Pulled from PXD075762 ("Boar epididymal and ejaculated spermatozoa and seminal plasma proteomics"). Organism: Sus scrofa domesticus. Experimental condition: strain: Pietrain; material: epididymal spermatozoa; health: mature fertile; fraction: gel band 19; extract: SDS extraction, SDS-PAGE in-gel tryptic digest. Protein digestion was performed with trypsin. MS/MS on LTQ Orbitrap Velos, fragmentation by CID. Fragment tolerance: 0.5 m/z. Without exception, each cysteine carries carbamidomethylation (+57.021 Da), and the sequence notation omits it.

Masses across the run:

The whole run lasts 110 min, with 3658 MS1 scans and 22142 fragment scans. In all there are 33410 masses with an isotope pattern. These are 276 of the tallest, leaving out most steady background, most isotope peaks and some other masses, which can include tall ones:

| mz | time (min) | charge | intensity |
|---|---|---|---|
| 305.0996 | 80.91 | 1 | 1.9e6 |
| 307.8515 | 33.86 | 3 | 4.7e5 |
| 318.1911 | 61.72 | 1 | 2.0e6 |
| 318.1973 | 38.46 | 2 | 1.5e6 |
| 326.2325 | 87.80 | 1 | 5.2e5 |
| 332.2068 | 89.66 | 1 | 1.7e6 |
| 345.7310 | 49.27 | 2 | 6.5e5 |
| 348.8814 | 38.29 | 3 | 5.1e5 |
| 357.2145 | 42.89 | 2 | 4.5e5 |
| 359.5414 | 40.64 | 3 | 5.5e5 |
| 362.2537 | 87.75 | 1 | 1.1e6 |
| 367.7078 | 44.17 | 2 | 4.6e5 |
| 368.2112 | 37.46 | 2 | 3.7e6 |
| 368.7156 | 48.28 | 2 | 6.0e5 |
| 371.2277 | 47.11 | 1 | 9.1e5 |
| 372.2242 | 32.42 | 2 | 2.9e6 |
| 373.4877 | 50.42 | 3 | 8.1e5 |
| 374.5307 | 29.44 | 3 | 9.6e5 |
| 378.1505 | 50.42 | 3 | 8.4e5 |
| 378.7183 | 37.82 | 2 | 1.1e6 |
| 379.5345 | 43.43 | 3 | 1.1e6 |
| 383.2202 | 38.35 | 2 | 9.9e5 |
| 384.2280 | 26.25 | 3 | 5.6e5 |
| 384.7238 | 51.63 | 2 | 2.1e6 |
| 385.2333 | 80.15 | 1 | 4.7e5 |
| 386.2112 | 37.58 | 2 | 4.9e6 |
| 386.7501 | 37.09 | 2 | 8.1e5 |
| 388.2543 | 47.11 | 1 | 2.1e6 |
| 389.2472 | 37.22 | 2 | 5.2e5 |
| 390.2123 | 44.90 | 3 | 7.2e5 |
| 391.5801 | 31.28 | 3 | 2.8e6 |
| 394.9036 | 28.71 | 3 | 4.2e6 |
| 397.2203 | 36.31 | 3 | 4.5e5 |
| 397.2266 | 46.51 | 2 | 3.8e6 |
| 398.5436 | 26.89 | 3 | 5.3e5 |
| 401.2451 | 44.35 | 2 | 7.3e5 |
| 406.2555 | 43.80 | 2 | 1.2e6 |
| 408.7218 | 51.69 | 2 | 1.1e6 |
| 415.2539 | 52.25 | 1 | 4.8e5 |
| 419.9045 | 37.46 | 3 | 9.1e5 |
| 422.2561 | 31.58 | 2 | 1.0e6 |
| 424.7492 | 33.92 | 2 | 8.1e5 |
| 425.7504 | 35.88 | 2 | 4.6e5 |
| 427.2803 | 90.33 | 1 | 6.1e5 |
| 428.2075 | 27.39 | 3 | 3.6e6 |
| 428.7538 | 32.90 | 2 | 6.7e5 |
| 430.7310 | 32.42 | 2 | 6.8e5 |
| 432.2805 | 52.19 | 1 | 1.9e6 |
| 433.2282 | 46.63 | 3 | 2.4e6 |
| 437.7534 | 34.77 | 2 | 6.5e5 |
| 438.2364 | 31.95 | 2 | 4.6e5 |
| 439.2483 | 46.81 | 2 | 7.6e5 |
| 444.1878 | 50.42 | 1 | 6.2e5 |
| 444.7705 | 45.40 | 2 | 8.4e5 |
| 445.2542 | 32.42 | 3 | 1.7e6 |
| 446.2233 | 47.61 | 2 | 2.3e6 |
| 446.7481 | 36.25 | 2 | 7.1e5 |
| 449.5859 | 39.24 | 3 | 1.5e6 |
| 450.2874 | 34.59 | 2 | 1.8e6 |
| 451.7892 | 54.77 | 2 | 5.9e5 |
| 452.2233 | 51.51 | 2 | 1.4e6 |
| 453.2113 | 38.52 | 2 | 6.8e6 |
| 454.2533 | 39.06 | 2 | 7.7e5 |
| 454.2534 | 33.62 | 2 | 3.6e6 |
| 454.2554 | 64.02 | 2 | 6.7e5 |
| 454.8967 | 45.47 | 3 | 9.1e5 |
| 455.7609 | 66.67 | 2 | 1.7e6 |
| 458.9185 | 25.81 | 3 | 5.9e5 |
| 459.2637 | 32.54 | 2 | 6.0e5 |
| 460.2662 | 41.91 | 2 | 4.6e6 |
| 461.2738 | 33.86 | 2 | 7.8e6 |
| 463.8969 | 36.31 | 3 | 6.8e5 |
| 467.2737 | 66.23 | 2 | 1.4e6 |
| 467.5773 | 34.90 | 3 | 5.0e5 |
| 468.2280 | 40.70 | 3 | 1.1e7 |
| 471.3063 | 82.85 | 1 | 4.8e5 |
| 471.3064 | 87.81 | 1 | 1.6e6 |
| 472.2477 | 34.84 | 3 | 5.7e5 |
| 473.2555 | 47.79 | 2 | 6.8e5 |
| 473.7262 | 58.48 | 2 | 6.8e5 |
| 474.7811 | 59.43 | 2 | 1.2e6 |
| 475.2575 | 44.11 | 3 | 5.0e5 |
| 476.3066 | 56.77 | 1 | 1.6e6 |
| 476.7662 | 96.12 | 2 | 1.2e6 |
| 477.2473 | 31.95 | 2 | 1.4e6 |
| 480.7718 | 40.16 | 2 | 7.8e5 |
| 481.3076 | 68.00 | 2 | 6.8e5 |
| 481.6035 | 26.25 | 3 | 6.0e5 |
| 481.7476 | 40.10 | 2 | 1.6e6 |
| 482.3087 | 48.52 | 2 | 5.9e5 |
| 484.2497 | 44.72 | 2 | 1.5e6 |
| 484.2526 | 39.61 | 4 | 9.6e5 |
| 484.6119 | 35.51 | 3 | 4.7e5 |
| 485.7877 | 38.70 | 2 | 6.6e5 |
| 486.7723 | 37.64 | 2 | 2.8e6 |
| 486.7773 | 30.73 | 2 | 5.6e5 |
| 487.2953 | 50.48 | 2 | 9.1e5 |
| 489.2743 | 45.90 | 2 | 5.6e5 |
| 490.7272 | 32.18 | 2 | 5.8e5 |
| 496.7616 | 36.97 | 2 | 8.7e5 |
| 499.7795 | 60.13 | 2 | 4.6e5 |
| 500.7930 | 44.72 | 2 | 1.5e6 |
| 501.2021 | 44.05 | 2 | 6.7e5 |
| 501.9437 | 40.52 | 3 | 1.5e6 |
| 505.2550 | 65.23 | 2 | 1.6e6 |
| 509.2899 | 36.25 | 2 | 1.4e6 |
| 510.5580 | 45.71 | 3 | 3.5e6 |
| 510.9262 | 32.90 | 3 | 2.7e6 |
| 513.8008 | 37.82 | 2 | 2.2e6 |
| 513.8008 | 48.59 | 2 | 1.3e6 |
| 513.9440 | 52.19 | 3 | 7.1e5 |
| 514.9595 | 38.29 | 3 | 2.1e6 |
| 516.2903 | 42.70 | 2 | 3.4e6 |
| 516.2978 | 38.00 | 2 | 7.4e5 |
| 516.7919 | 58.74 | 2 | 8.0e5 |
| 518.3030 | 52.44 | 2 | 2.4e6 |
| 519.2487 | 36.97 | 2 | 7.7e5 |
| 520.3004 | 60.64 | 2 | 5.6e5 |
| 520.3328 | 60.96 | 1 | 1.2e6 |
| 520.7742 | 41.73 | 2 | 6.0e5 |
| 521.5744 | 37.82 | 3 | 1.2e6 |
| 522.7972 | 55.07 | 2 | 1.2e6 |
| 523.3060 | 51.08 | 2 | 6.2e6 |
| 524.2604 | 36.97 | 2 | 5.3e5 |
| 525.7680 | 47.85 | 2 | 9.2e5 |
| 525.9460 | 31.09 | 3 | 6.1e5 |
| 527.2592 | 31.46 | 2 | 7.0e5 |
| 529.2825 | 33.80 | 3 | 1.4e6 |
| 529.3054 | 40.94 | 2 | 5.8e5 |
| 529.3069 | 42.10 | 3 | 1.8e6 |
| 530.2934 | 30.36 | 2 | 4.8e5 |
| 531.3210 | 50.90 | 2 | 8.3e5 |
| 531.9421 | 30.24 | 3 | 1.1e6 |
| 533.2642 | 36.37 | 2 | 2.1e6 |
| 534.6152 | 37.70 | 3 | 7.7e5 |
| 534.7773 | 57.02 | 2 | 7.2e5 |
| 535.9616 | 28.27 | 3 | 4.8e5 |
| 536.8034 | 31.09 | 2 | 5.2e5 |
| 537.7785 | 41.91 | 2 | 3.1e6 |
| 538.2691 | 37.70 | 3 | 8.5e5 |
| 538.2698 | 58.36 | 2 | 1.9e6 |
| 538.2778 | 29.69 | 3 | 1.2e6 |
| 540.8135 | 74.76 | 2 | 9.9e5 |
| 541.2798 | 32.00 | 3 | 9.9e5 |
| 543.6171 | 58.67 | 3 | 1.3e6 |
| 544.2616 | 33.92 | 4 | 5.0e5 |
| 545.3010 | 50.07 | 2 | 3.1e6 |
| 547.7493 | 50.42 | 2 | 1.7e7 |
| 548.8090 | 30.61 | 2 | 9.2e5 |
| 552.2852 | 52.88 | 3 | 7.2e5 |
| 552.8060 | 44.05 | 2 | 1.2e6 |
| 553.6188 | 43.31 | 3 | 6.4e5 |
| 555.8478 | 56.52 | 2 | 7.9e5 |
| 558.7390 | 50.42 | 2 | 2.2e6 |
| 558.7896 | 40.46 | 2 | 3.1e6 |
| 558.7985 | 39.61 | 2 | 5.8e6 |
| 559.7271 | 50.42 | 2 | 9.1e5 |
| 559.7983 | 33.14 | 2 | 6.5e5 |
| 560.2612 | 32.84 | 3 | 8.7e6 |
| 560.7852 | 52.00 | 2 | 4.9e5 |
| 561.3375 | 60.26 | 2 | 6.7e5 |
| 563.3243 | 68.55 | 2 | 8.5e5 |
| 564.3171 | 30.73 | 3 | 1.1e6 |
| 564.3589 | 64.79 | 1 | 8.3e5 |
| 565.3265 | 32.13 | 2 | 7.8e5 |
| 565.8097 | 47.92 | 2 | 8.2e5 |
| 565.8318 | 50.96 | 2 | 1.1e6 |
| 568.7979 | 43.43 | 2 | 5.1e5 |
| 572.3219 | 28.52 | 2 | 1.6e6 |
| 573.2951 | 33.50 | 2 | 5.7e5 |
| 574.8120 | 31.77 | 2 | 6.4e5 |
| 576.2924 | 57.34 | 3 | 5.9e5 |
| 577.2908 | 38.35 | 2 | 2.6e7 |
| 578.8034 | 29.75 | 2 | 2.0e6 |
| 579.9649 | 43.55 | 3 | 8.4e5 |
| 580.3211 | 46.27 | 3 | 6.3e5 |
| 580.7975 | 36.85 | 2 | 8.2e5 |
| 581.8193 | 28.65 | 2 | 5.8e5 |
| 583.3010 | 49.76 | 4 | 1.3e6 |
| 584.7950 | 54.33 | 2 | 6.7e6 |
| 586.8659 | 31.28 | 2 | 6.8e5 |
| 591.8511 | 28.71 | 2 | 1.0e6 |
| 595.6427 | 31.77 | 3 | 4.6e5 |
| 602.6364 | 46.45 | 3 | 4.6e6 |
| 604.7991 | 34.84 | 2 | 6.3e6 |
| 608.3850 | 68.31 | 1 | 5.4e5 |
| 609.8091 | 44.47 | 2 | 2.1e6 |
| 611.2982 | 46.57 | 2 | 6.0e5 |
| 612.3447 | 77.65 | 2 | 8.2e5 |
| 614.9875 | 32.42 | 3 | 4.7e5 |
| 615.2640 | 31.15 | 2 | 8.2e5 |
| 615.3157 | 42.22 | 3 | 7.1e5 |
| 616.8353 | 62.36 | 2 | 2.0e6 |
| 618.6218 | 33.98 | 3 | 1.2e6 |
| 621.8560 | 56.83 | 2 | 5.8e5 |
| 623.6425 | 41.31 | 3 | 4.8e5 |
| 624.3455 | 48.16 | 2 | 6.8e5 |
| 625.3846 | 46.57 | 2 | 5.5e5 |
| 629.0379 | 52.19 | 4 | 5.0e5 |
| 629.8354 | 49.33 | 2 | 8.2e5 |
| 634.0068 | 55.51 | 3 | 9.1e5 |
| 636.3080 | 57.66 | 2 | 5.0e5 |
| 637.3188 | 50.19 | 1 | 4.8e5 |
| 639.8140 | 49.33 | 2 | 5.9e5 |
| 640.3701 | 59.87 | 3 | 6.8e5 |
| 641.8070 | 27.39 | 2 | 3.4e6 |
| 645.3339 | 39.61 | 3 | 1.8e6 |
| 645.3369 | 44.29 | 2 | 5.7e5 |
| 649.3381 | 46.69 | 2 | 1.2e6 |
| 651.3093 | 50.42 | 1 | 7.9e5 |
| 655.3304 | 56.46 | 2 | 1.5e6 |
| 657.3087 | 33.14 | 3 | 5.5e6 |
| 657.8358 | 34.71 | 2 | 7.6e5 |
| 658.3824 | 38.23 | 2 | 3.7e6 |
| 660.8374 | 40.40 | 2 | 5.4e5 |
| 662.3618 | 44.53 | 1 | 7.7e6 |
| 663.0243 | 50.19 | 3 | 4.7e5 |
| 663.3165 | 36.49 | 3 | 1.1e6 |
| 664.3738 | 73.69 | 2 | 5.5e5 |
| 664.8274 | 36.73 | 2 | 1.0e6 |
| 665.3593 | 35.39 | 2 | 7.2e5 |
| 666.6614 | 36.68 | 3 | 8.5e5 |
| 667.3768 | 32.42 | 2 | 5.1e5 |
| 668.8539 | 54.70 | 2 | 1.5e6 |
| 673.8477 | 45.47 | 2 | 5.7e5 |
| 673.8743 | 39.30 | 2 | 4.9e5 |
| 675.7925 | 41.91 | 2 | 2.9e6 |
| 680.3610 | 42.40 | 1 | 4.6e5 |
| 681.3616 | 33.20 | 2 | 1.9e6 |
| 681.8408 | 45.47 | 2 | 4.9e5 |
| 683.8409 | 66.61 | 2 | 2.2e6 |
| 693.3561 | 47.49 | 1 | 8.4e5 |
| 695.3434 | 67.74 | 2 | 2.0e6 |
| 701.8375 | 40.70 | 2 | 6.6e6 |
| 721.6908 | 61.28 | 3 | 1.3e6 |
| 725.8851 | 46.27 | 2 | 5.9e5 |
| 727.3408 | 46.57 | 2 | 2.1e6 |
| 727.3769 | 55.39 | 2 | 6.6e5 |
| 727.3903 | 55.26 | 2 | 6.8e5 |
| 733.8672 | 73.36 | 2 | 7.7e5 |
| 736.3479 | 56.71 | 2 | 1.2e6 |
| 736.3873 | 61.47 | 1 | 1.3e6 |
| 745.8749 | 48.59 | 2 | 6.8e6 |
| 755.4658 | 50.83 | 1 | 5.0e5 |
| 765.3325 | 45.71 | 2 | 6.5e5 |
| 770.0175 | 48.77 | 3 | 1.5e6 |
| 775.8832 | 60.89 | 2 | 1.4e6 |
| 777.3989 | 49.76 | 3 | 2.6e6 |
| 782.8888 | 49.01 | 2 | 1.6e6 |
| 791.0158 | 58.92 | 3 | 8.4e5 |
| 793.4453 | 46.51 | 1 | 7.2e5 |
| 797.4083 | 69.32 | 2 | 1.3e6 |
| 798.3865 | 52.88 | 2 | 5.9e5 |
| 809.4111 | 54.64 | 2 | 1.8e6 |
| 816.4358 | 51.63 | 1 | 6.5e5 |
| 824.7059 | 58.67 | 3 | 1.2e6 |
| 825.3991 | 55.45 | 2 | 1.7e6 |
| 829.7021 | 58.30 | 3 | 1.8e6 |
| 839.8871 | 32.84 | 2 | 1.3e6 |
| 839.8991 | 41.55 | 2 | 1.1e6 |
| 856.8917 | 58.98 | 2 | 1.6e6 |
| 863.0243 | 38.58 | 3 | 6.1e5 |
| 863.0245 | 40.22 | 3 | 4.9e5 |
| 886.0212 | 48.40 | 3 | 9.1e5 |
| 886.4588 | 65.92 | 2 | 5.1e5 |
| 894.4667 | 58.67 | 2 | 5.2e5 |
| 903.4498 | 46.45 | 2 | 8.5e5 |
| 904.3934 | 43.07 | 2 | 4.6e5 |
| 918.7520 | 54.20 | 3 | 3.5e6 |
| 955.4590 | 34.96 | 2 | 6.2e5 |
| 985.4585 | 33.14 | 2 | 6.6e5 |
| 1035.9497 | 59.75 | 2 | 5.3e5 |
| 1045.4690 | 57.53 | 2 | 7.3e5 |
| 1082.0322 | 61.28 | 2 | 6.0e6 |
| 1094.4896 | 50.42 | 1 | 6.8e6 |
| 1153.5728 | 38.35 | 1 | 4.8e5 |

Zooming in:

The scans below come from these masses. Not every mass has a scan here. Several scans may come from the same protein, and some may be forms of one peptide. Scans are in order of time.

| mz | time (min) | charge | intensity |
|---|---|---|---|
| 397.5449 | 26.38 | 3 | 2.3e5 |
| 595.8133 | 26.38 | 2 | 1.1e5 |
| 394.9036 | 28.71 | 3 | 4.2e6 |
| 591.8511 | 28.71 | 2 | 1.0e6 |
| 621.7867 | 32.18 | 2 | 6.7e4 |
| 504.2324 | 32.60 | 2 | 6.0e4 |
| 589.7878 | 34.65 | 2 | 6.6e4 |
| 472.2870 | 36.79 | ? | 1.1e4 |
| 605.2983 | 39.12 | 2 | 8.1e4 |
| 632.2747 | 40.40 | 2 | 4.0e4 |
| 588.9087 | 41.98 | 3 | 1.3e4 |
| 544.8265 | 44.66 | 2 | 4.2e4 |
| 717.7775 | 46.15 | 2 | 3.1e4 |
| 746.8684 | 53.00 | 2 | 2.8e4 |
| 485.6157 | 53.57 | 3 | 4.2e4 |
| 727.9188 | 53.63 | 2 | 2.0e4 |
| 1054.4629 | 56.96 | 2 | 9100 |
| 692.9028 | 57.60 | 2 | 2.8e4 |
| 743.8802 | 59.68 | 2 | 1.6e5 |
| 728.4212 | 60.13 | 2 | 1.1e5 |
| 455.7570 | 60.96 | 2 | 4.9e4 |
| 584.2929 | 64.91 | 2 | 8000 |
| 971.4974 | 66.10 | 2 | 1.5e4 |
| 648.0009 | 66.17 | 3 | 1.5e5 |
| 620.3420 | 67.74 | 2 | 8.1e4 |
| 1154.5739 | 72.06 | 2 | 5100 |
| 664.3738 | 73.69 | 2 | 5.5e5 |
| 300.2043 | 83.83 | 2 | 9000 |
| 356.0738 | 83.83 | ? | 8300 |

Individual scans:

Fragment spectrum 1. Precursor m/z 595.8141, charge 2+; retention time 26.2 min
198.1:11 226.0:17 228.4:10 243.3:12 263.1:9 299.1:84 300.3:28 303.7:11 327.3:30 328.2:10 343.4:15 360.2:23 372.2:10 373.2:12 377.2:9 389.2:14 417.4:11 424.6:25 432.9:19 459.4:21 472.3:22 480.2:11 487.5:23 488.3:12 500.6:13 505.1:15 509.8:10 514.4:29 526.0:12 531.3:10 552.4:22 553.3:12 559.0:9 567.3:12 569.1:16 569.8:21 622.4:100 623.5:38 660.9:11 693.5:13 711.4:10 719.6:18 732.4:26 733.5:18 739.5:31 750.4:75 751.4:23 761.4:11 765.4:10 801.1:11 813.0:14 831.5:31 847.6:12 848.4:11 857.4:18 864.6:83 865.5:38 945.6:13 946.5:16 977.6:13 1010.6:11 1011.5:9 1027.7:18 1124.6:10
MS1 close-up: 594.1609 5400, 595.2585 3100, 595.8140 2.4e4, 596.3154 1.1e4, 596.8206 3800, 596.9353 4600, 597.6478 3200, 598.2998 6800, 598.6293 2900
Best match: YYNKYVNVK
ID confidence: 99%
Runners-up: none in contention
Fragment annotation: 299.1: a2 | 327.3: b2 | 343.4: y3-NH3 | 360.2: y3 | 432.9: y7^2+ | 459.4: y4 | 552.4: b4-NH3 | 622.4: y5 | 623.5: y5 isotope | 732.4: b5 | 750.4: y6 | 751.4: y6 isotope | 831.5: b6 | 864.6: y7 | 865.5: y7 isotope | 945.6: b7 | 1010.6: y8-NH3 | 1027.7: y8

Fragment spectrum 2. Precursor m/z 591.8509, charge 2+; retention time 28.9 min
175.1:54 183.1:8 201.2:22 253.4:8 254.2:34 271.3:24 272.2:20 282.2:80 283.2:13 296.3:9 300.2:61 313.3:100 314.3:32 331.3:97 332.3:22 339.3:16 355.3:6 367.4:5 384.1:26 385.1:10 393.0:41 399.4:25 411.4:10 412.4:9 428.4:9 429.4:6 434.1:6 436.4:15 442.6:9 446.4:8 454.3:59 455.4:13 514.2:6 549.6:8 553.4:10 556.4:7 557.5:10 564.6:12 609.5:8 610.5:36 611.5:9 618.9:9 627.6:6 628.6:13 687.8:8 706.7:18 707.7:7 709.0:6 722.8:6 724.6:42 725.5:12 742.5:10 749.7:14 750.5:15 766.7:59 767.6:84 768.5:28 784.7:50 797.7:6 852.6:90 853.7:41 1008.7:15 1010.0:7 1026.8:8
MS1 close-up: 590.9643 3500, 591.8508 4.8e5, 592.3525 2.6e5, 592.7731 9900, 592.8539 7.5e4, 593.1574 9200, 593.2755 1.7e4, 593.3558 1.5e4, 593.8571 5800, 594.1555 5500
Best match: (ac)-ASVVPLKDRR
ID confidence: 99%
Runners-up: none in contention
Fragment annotation: 175.1: y1 | 183.1: b2-H2O | 201.2: b2 | 282.2: b3-H2O | 300.2: b3 | 313.3: y2-H2O | 331.3: y2 | 393.0: y6^2+ | 399.4: b4 | 428.4: y3-H2O | 442.6: y7^2+ | 446.4: y3 | 556.4: y4-H2O | 557.5: y4-NH3 | 609.5: b6 | 784.7: y6 | 852.6: b8 | 853.7: b8 isotope | 1008.7: b9

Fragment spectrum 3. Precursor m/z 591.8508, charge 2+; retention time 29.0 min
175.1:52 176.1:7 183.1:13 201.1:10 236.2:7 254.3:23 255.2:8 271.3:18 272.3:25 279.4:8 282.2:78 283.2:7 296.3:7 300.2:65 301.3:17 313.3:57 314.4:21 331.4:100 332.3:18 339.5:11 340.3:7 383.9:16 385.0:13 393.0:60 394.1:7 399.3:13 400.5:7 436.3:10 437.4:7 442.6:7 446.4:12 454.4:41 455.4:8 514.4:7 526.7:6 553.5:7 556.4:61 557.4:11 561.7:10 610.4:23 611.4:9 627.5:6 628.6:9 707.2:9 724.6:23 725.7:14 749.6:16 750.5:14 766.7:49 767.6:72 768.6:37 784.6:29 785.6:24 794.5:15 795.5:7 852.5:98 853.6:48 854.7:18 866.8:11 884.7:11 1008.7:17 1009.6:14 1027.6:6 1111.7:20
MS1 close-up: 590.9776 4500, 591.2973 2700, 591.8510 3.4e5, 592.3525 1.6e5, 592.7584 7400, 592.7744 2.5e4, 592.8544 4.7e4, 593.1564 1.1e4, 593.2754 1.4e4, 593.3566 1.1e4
The same precursor as scan 2 and at about the same time. The peaks in common include that scan's b8, b9, y1, y2, y3, y6, y6^2+ and y7^2+.
Best match: (ac)-ASVVPLKDRR
ID confidence: 99%
Runners-up: none in contention
Fragment annotation: 175.1: y1 | 183.1: b2-H2O | 201.1: b2 | 272.3: a3 | 282.2: b3-H2O | 300.2: b3 | 313.3: y2-H2O | 331.4: y2 | 383.9: y6-H2O^2+ | 393.0: y6^2+ | 399.3: b4 | 442.6: y7^2+ | 446.4: y3 | 767.6: y6-NH3 | 768.6: y6-NH3 isotope | 784.6: y6 | 852.5: b8 | 853.6: b8 isotope | 1008.7: b9 | 1009.6: b9 isotope

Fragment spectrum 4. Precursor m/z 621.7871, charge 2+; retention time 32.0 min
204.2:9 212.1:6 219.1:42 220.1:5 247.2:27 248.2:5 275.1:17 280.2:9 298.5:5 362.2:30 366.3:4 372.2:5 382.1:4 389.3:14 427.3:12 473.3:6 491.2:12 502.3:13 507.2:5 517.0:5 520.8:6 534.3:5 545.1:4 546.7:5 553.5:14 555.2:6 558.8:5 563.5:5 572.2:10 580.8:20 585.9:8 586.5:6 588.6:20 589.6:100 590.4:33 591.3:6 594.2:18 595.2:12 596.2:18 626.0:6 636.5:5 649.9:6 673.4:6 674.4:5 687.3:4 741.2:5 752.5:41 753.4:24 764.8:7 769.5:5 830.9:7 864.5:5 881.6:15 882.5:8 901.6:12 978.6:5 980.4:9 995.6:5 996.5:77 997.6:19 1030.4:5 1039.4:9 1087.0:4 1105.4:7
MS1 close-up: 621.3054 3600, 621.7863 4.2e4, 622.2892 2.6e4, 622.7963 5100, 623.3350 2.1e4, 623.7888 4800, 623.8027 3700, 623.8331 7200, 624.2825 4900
Best match: M(ox)VDEYSLNAGK
ID confidence: 99%
Runners-up: none in contention
Fragment annotation: 204.2: y2 | 219.1: a2 | 247.2: b2 | 275.1: y3 | 362.2: b3 | 372.2: y4-NH3 | 389.3: y4 | 473.3: b4-H2O | 491.2: b4 | 502.3: y5 | 589.6: y6 | 590.4: y6 isotope | 741.2: b6 | 752.5: y7 | 753.4: y7 isotope | 864.5: y8-NH3 | 881.6: y8 | 882.5: y8 isotope | 996.5: y9 | 997.6: y9 isotope | 1039.4: b9

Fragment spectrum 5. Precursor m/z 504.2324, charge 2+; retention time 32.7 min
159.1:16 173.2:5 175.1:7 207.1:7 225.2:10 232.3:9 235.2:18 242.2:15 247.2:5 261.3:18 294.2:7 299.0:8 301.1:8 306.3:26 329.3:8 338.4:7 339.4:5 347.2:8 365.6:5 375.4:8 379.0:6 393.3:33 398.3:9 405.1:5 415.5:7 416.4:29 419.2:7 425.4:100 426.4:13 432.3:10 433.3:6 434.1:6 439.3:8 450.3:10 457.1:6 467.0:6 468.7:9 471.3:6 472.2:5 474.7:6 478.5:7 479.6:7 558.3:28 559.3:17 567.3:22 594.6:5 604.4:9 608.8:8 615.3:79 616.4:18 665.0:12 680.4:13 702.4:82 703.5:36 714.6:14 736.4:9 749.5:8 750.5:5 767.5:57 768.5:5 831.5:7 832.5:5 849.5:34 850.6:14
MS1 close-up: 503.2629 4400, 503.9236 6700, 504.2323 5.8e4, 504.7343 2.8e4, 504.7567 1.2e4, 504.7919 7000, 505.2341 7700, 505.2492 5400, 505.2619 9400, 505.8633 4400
Best match: SAFSGGYYR
ID confidence: 95%
Runners-up: none in contention
Fragment annotation: 159.1: b2 | 175.1: y1 | 306.3: b3 | 338.4: y2 | 393.3: b4 | 425.4: y7^2+ | 432.3: b5-H2O | 450.3: b5 | 558.3: y4 | 615.3: y5 | 616.4: y5 isotope | 702.4: y6 | 703.5: y6 isotope | 831.5: y7-H2O | 849.5: y7 | 850.6: y7 isotope

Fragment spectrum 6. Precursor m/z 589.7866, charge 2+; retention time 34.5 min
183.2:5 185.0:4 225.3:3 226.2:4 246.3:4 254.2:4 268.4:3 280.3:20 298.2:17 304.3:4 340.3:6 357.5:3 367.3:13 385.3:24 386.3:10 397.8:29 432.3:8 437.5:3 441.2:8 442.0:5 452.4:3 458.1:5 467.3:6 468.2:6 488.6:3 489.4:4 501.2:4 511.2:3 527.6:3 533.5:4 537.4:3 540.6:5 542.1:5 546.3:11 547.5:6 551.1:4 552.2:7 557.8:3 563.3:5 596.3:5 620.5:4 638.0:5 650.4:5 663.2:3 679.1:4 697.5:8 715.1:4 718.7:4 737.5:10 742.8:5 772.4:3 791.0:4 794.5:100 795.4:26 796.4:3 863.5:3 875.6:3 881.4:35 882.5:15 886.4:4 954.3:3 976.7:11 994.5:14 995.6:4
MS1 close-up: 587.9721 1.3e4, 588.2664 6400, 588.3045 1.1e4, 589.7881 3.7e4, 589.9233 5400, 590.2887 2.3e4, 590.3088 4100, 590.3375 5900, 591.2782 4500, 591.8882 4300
Best match: SPLSPTEYER
ID confidence: 99%
Runners-up: none in contention
Fragment annotation: 280.3: b3-H2O | 298.2: b3 | 304.3: y2 | 367.3: b4-H2O | 385.3: b4 | 397.8: y6^2+ | 441.2: y7^2+ | 467.3: y3 | 546.3: y9^2+ | 596.3: y4 | 697.5: y5 | 794.5: y6 | 795.4: y6 isotope | 863.5: y7-H2O | 875.6: b8 | 881.4: y7 | 882.5: y7 isotope | 994.5: y8 | 995.6: y8 isotope

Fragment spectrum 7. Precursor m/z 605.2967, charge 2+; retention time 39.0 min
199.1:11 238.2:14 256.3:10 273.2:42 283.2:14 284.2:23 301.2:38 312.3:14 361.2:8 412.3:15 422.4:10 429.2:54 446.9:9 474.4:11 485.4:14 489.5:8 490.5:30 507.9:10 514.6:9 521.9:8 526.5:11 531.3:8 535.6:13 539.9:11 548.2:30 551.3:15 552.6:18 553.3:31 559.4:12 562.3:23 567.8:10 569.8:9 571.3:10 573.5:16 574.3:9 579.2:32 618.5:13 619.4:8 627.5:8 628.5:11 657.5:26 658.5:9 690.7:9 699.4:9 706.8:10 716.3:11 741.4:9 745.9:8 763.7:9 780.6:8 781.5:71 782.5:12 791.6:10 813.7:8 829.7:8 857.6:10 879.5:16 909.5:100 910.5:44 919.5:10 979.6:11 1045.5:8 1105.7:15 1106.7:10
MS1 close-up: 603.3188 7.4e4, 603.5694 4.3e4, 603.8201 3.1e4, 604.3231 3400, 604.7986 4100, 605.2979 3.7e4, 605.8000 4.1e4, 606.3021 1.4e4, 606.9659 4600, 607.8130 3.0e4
Best match: NWQYQETIK
ID confidence: 90%
Runners-up: none in contention
Fragment annotation: 273.2: a2 | 283.2: b2-H2O | 284.2: b2-NH3 | 301.2: b2 | 361.2: y3 | 412.3: b3-NH3 | 429.2: b3 | 490.5: y4 | 548.2: y8^2+ | 618.5: y5 | 781.5: y6 | 782.5: y6 isotope | 909.5: y7 | 910.5: y7 isotope | 1045.5: b8-H2O

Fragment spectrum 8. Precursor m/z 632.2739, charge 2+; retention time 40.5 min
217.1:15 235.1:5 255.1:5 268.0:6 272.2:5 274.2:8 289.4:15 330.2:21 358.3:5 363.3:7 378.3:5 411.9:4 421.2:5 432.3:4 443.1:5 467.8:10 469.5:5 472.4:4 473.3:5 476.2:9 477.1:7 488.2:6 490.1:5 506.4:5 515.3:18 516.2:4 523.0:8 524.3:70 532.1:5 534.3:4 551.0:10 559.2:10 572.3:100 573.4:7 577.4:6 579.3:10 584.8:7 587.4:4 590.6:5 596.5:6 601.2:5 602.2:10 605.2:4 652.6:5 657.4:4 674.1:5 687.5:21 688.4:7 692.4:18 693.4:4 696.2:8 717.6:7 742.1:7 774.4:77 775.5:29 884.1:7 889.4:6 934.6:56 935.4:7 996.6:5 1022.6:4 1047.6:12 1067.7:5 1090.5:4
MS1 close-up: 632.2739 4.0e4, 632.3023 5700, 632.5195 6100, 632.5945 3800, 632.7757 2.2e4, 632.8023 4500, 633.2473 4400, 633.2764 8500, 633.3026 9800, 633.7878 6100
Best match: SEICSDPWNR
ID confidence: 99%
Runners-up: none in contention
Fragment annotation: 217.1: b2 | 272.2: y2-NH3 | 289.4: y2 | 330.2: b3 | 467.8: y7^2+ | 472.4: b4-H2O | 524.3: y8^2+ | 559.2: b5-H2O | 572.3: y4 | 573.4: y4 isotope | 577.4: b5 | 687.5: y5 | 688.4: y5 isotope | 692.4: b6 | 693.4: b6 isotope | 774.4: y6 | 775.5: y6 isotope | 934.6: y7 | 935.4: y7 isotope | 1047.6: y8

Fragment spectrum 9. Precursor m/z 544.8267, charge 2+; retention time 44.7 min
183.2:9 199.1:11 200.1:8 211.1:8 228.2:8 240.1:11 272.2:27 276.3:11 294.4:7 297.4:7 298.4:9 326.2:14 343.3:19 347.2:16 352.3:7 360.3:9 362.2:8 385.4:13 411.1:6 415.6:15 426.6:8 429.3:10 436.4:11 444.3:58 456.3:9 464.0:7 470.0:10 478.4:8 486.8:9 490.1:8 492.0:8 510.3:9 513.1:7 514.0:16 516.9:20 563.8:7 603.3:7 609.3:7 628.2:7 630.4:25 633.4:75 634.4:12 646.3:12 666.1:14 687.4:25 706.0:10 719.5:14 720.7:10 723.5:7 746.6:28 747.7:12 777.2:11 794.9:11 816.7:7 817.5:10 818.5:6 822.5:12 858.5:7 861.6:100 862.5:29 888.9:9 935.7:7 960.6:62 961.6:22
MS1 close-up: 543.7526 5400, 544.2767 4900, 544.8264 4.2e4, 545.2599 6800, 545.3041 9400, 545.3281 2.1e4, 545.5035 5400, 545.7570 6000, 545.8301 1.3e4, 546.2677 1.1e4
Best match: KVDITFIPR
ID confidence: 99%
Runners-up: none in contention
Fragment annotation: 228.2: b2 | 272.2: y2 | 326.2: b3-NH3 | 343.3: b3 | 385.4: y3 | 456.3: b4 | 633.4: y5 | 634.4: y5 isotope | 687.4: b6-NH3 | 746.6: y6 | 747.7: y6 isotope | 817.5: b7 | 818.5: b7 isotope | 861.6: y7 | 862.5: y7 isotope | 960.6: y8 | 961.6: y8 isotope

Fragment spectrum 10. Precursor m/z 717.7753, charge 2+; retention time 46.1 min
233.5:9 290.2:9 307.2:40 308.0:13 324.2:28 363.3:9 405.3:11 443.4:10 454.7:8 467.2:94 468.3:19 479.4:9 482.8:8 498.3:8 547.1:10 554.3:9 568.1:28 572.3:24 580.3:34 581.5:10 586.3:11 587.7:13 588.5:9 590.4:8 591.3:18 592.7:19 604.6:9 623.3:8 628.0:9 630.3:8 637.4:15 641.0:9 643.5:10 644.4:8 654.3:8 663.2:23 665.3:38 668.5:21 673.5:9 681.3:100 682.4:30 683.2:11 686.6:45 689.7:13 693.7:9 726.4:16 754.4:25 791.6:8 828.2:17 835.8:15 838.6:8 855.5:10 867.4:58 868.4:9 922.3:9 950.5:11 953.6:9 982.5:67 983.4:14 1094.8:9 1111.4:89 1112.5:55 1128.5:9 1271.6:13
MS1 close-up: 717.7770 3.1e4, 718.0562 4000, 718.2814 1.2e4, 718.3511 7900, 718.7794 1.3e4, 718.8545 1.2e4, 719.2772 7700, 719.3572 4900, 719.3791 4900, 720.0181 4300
Best match: YCEDWTICCK
ID confidence: 99%
Runners-up: none in contention
Fragment annotation: 290.2: y2-NH3 | 307.2: y2 | 324.2: b2 | 467.2: y3 | 468.3: y3 isotope | 568.1: b4 | 580.3: y4 | 681.3: y5 | 682.4: y5 isotope | 754.4: b5 | 855.5: b6 | 867.4: y6 | 868.4: y6 isotope | 982.5: y7 | 983.4: y7 isotope | 1111.4: y8 | 1112.5: y8 isotope | 1128.5: b8 | 1271.6: y9

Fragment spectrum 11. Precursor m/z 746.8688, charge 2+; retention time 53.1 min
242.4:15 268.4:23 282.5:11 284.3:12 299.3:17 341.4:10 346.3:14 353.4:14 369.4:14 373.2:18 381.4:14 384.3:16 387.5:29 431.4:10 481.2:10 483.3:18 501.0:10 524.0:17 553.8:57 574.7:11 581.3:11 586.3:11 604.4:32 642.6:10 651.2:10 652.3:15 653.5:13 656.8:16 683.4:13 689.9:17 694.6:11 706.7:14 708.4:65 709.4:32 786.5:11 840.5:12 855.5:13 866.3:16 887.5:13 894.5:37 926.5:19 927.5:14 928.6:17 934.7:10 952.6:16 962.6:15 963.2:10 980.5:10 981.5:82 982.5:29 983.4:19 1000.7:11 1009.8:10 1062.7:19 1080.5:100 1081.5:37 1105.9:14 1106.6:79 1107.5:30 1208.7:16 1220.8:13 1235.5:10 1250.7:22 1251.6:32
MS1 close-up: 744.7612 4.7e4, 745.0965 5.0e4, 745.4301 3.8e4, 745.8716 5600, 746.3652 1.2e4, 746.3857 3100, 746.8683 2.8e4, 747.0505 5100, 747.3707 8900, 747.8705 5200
Best match: ATLTPGPGDYFPEK
ID confidence: 99%
Runners-up: none in contention
Fragment annotation: 268.4: b3-H2O | 369.4: b4-H2O | 373.2: y3 | 387.5: b4 | 553.8: y10^2+ | 604.4: y11^2+ | 683.4: y5 | 855.5: y7 | 952.6: y8 | 1106.6: y10 | 1107.5: y10 isotope

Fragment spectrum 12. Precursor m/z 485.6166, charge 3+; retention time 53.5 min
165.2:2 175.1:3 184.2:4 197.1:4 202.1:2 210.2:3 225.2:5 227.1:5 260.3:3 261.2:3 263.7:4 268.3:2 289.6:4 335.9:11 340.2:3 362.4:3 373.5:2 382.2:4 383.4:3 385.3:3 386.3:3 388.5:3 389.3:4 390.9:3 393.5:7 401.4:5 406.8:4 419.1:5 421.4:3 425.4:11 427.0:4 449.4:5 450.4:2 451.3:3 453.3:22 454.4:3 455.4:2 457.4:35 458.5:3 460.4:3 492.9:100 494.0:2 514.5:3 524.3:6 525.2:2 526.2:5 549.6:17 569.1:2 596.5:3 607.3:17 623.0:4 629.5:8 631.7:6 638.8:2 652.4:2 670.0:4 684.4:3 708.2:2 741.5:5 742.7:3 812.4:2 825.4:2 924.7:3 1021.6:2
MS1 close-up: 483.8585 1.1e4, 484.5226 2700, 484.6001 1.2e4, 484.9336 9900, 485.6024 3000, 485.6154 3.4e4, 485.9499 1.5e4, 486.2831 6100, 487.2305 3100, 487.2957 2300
Best match: ELDLAQDRIIIR
ID confidence: 99%
Runners-up: none in contention
Fragment annotation: 175.1: y1 | 335.9: b6^2+ or y5^2+ | 401.4: y3 | 453.3: b4-H2O | 454.4: b4-H2O isotope | 457.4: y7^2+ | 492.9: y8^2+ | 524.3: b5-H2O | 525.2: b5-H2O isotope | 549.6: y9^2+ | 607.3: y10^2+

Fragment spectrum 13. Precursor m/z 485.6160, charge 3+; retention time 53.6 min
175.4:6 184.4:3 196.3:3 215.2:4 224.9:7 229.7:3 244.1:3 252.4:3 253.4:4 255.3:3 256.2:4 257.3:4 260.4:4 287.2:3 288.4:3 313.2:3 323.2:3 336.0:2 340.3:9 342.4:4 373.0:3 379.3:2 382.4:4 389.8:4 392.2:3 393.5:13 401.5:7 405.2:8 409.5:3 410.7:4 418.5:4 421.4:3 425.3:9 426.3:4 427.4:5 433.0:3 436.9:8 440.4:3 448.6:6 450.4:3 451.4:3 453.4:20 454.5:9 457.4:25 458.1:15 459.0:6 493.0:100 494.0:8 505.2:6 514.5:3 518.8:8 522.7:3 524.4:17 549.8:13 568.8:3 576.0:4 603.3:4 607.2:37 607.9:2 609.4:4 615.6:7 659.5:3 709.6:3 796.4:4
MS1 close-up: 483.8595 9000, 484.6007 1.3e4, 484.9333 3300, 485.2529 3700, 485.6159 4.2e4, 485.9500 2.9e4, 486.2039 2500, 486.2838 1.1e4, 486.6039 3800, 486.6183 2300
The same precursor as scan 12 and at about the same time. Recurring here: scan 12's y7^2+, y8^2+, y9^2+ and y10^2+.
Best match: ELDLAQDRIIIR
ID confidence: 99%
Runners-up: none in contention
Fragment annotation: 340.3: b3-H2O | 393.5: y6^2+ or b7^2+ | 457.4: y7^2+ | 493.0: y8^2+ | 514.5: y4 | 524.4: b5-H2O | 549.8: y9^2+ | 607.2: y10^2+

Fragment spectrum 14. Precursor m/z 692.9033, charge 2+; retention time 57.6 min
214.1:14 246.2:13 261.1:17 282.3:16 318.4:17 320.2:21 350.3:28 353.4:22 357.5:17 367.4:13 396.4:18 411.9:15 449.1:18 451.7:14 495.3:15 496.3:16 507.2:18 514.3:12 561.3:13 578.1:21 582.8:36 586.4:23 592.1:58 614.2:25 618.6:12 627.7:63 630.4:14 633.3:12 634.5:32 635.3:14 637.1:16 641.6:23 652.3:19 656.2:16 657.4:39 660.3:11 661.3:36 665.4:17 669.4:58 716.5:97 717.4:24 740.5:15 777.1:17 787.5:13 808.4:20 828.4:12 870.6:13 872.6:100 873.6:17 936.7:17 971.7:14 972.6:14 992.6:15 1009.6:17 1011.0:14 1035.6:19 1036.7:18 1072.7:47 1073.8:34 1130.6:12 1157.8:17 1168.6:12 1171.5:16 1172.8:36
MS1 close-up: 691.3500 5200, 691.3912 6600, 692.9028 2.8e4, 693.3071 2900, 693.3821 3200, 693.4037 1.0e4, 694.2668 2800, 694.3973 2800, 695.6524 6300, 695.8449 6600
Best match: VNVTVRPGLVM(ox)AL
ID confidence: 99%
Runners-up: none in contention
Fragment annotation: 214.1: b2 | 350.3: y3 | 495.3: b5-H2O | 496.3: b5-NH3 | 586.4: y11^2+ | 592.1: b11^2+ | 627.7: b12^2+ | 669.4: b6 | 716.5: y7 | 717.4: y7 isotope | 872.6: y8 | 873.6: y8 isotope | 936.7: b9 | 971.7: y9 | 1035.6: b10 | 1072.7: y10 | 1073.8: y10 isotope

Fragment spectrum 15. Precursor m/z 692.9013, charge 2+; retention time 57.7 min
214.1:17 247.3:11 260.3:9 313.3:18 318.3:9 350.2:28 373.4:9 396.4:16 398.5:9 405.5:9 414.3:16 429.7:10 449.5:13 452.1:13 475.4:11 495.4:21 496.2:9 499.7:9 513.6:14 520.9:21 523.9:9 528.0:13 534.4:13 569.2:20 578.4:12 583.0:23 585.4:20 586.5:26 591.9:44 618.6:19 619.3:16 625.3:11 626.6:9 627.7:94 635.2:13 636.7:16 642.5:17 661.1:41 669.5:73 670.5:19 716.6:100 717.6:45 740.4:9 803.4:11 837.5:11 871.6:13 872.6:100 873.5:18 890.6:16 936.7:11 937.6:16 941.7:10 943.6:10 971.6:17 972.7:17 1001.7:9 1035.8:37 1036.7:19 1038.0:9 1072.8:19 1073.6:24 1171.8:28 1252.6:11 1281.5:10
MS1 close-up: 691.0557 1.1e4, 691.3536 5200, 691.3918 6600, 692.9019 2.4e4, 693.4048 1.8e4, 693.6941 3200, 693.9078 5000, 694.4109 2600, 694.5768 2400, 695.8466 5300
The same precursor as scan 14 and at about the same time. Recurring here: that scan's b11^2+, b12^2+, y3, y7, y8, y9, y10 and y11^2+.
Best match: VNVTVRPGLVM(ox)AL
ID confidence: 99%
Runners-up: none in contention
Fragment annotation: 214.1: b2 | 313.3: b3 | 350.2: y3 | 396.4: b4-H2O | 414.3: b4 | 495.4: b5-H2O | 496.2: b5-H2O isotope | 586.5: y11^2+ | 591.9: b11^2+ | 619.3: y6 | 627.7: b12^2+ | 669.5: b6 | 670.5: b6 isotope | 716.6: y7 | 717.6: y7 isotope | 872.6: y8 | 873.5: y8 isotope | 936.7: b9 | 971.6: y9 | 1035.8: b10 | 1036.7: b10 isotope | 1072.8: y10 | 1171.8: y11

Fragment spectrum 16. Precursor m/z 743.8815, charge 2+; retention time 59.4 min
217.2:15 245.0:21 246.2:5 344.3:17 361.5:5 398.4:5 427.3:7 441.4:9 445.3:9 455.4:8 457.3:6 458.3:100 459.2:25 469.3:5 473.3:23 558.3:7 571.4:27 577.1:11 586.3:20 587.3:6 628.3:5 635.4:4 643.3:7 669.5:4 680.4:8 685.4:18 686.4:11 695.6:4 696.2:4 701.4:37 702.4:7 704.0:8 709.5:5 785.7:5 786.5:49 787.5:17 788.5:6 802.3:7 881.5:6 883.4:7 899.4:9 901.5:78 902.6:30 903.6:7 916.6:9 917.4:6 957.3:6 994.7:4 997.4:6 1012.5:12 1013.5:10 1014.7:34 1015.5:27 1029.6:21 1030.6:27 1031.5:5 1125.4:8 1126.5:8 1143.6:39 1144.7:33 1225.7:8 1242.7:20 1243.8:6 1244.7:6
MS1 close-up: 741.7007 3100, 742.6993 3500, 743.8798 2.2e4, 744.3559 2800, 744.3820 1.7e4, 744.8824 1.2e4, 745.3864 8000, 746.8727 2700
Best match: PFVELDTNLPADR
ID confidence: 99%
Runners-up: none in contention
Fragment annotation: 217.2: a2 | 245.0: b2 | 344.3: b3 | 445.3: a4 | 458.3: y4 | 459.2: y4 isotope | 473.3: b4 | 558.3: a5 | 571.4: y5 | 586.3: b5 | 587.3: b5 isotope | 685.4: y6 | 695.6: y12^2+ | 701.4: b6 | 702.4: b6 isotope | 786.5: y7 | 787.5: y7 isotope | 883.4: y8-H2O | 899.4: b8-NH3 | 901.5: y8 | 902.6: y8 isotope | 916.6: b8 | 1012.5: b9-NH3 | 1013.5: b9-NH3 isotope | 1014.7: y9 | 1015.5: y9 isotope | 1029.6: b9 | 1143.6: y10 | 1144.7: y10 isotope | 1225.7: y11-NH3 | 1242.7: y11 | 1243.8: y11 isotope

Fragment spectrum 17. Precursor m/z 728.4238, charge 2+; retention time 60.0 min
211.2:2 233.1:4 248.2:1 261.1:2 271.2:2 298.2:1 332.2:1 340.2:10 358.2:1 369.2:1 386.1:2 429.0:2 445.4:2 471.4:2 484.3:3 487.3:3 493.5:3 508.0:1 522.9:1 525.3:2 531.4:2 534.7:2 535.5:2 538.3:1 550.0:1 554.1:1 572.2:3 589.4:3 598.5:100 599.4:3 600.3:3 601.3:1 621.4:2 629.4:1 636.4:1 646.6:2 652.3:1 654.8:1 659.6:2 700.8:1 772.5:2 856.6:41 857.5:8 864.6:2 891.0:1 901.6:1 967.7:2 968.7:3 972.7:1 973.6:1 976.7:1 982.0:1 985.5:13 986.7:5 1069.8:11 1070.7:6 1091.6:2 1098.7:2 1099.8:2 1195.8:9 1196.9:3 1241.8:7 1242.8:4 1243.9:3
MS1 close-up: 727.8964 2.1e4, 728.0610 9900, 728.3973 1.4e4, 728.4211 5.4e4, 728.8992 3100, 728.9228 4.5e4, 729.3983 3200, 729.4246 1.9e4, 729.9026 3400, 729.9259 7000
Best match: FLPLEPWQIGKK
ID confidence: 99%
Runners-up: none in contention
Fragment annotation: 233.1: a2 | 340.2: b3-H2O | 484.3: y8-H2O^2+ | 493.5: y8^2+ | 572.2: a5 | 589.4: y10-H2O^2+ | 598.5: y10^2+ | 856.6: y7 | 857.5: y7 isotope | 967.7: y8-H2O | 968.7: y8-NH3 | 985.5: y8 | 986.7: y8 isotope | 1195.8: y10 | 1196.9: y10 isotope

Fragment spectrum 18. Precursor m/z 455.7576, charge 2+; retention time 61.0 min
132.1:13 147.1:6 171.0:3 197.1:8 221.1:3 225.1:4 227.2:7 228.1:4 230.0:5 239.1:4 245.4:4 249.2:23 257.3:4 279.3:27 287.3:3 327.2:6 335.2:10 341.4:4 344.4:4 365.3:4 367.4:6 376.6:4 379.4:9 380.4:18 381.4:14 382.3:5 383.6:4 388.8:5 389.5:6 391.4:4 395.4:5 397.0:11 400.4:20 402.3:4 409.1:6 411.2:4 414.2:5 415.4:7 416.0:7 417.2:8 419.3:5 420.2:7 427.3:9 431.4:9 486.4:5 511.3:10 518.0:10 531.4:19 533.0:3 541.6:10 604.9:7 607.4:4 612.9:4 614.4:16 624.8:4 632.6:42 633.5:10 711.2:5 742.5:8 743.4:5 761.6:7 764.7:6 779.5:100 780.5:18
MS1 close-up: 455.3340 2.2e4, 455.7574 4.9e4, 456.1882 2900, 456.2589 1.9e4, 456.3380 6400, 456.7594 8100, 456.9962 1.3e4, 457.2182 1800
Best match: KGTIMTFL
ID confidence: 99%
Runners-up: none in contention
Fragment annotation: 132.1: y1 | 279.3: y2 | 287.3: b3 | 380.4: y3 | 400.4: b4 | 511.3: y4 | 531.4: b5 | 614.4: b6-H2O | 632.6: b6 | 633.5: b6 isotope | 761.6: b7-H2O | 779.5: b7 | 780.5: b7 isotope

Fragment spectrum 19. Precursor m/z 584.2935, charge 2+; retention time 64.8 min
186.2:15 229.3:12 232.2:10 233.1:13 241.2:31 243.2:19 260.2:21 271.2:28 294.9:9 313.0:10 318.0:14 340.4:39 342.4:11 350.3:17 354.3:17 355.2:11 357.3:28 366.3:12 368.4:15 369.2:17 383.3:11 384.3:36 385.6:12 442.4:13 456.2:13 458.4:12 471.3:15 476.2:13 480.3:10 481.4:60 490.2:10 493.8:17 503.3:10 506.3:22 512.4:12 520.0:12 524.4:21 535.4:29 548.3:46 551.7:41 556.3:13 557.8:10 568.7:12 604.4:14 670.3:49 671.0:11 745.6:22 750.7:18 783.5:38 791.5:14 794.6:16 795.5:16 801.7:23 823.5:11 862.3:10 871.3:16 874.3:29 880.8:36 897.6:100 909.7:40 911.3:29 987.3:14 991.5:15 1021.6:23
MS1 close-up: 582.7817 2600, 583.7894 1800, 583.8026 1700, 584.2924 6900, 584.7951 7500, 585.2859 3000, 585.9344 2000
Best match: GGGVNINDFFK
ID confidence: 99%
Runners-up: none in contention
Fragment annotation: 243.2: a4 | 271.2: b4 | 480.3: b6-H2O | 556.3: y4 | 670.3: y5 | 783.5: y6 | 897.6: y7 | 1021.6: b10

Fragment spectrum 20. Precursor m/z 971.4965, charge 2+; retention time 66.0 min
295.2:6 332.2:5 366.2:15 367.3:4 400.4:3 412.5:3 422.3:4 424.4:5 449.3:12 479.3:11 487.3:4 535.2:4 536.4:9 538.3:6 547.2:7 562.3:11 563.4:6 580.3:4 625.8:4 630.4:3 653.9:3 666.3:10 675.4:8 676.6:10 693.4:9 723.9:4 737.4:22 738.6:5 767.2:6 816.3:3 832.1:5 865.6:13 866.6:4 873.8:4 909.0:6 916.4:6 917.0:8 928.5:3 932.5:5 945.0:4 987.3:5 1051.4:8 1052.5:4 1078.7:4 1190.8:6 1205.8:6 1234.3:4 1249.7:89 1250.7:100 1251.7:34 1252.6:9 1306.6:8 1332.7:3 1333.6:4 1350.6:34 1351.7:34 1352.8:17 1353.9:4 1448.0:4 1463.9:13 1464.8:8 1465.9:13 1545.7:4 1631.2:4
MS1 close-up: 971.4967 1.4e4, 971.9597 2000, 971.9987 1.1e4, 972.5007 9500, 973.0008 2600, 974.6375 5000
Best match: FFALLTPTWKAETTCR
ID confidence: 99%
Runners-up: none in contention
Fragment annotation: 295.2: b2 | 366.2: b3 | 367.3: b3 isotope | 479.3: b4 | 666.3: y5 | 675.4: b6-H2O | 693.4: b6 | 737.4: y6 | 738.6: y6 isotope | 865.6: y7 | 866.6: y7 isotope | 1051.4: y8 | 1052.5: y8 isotope | 1205.8: b10 | 1249.7: y10 | 1332.7: y11-H2O | 1333.6: y11-NH3 | 1350.6: y11 | 1351.7: y11 isotope | 1463.9: y12 | 1464.8: y12 isotope

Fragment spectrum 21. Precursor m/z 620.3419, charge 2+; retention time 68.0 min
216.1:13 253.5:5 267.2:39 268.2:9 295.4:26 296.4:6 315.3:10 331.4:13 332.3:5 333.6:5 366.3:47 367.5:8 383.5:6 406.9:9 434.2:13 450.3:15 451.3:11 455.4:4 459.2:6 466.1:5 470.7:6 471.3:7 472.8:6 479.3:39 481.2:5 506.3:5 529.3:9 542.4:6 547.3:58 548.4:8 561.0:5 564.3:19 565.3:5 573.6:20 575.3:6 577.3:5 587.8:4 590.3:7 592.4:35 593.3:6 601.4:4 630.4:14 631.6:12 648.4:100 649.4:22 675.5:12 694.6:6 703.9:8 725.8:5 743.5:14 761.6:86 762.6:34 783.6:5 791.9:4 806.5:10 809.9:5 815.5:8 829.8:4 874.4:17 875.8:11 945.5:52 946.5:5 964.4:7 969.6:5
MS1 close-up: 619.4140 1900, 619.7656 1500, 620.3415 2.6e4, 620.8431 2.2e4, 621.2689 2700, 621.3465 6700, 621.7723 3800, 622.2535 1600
Relative to scan 20, this peptide measures about 702.31 Da lighter. Recurring here: scan 20's b2, b3 and b4. Shifted by that mass: that scan's y10 to 547.3 (y4 here), y11 to 648.4 (y5 here), y12 to 761.6 (y6 here).
Best match: FFALLTPTW(ox)K
ID confidence: 65%
Runners-up: FFALLTP(ox)TWK (prob. 25%)
Positional isomers that this scan does not fully resolve.
Fragment annotation, taking the likeliest candidate: 267.2: a2 | 295.4: b2 | 331.4: y2-H2O | 366.3: b3 | 367.5: b3 isotope | 450.3: y3 | 479.3: b4 | 529.3: y4-H2O | 547.3: y4 | 548.4: y4 isotope | 592.4: b5 | 593.3: b5 isotope | 630.4: y5-H2O | 648.4: y5 | 649.4: y5 isotope | 675.5: b6-H2O | 743.5: y6-H2O | 761.6: y6 | 762.6: y6 isotope | 874.4: y7 | 945.5: y8 | 946.5: y8 isotope

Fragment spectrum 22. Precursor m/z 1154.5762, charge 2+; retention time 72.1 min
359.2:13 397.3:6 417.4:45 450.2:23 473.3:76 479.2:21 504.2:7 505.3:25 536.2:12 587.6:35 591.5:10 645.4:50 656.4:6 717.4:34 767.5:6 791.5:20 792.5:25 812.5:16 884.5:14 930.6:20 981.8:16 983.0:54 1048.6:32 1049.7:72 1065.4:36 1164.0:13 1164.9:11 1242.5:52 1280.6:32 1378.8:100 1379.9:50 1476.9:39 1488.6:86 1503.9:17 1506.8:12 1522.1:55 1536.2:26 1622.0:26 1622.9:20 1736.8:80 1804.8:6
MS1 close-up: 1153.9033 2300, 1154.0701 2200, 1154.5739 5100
Best match: VEDEVN(deam)SGVSQDGSLLSSPFLK
ID confidence: 55%
Runners-up: VEDEVNSGVSQ(deam)DGSLLSSPFLK (prob. 15%); VEDEVNSGVSQDGSLLSSPFLK with an M+1 precursor (prob. 15%); something else (prob. 15%)
The extra dalton could be deamidation or an isotope peak.
Fragment annotation, taking the likeliest candidate: 473.3: b4 | 504.2: y4 | 591.5: y5 | 791.5: y7 | 930.6: b9 | 983.0: y19^2+ | 1048.6: y10 | 1164.0: y11 | 1164.9: y11 isotope | 1378.8: y13 | 1379.9: y13 isotope | 1622.0: y16 | 1622.9: y16 isotope | 1736.8: y17 | 1804.8: b18

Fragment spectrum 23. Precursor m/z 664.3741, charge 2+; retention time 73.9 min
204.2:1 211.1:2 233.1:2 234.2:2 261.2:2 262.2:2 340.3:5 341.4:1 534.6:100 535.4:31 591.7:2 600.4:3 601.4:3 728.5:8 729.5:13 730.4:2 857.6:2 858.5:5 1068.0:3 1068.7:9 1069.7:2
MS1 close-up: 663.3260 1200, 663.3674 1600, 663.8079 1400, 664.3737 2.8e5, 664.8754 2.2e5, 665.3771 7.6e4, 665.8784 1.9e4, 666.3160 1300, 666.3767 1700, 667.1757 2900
Best match: FLPLEPWQIGK
ID confidence: 90%
Runners-up: none in contention
Fragment annotation: 204.2: y2 | 233.1: a2 | 261.2: b2 | 340.3: b3-H2O | 534.6: y9^2+ | 600.4: b5 | 728.5: y6

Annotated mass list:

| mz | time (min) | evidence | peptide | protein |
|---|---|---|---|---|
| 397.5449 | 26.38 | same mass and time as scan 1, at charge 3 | YYNKYVNVK | ATP5MF |
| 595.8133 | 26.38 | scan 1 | YYNKYVNVK | ATP5MF |
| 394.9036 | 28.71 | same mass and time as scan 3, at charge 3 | (ac)-ASVVPLKDRR | ATP5MF |
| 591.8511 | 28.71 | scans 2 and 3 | (ac)-ASVVPLKDRR | ATP5MF |
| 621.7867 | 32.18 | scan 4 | M(ox)VDEYSLNAGK | HKDC1 |
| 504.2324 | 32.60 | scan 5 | SAFSGGYYR | Mitochondrial import inner membrane translocase subunit TIM14 (A0A8D1CWT6) |
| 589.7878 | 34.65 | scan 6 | SPLSPTEYER | ACRBP |
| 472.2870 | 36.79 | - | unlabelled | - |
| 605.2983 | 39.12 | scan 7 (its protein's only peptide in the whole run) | NWQYQETIK | 26S proteasome non-ATPase regulatory subunit 6 (A0A8D0WYR5) (rests on one peptide) |
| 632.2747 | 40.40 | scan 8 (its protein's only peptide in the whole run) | SEICSDPWNR | SPAG11 (rests on one peptide) |
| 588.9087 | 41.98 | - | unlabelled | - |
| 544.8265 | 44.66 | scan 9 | KVDITFIPR | Ankyrin repeat and EF-hand domain containing 1 (A0A8D0TF36) |
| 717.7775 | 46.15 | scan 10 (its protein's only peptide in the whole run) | YCEDWTICCK | Beta-defensin (A0A4X1V767) (rests on one peptide) |
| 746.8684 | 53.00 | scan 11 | ATLTPGPGDYFPEK | CIMAP1A |
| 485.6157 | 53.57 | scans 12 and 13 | ELDLAQDRIIIR | DDT |
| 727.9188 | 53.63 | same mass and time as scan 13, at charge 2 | ELDLAQDRIIIR | DDT |
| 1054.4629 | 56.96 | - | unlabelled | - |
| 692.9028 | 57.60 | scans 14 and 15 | VNVTVRPGLVM(ox)AL | DDT |
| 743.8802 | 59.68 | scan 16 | PFVELDTNLPADR | DDT |
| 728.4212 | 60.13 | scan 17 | FLPLEPWQIGKK | DDT |
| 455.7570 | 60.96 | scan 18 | KGTIMTFL | DDT |
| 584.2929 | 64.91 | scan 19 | GGGVNINDFFK | Ankyrin repeat and EF-hand domain containing 1 (A0A8D0TF36) |
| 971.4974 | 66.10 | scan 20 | FFALLTPTWKAETTCR | ACRBP |
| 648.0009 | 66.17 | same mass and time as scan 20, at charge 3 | FFALLTPTWKAETTCR | ACRBP |
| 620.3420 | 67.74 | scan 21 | FFALLTPTW(ox)K (site uncertain) | ACRBP |
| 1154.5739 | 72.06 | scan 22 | VEDEVN(deam)SGVSQDGSLLSSPFLK (uncertain) | Uncharacterized protein (A0A5G2R965) |
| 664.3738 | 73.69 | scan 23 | FLPLEPWQIGK | DDT |
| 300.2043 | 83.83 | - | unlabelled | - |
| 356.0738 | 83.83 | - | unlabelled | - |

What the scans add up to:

- Scans 1, 2 and 3: 2 peptides of ATP synthase F(0) complex subunit f, mitochondrial (ATP5MF, Q95339). These scans cover residues 2-11 and 45-53 of its 88 residues.
- Scans 6, 20 and 21: 3 peptides of Acrosin-binding protein (ACRBP, Q29016). These scans cover residues 36-61 of its 539 residues.
- Scans 9 and 19: 2 peptides of Ankyrin repeat and EF-hand domain containing 1 (A0A8D0TF36). These scans cover residues 387-397 and 715-723 of its 776 residues.
- Scans 12, 13, 14, 15, 16, 17, 18 and 23: 6 peptides of D-dopachrome decarboxylase (DDT, A0A8W4FG18). These scans cover residues 2-14, 38-50 and 88-118 of its 118 residues.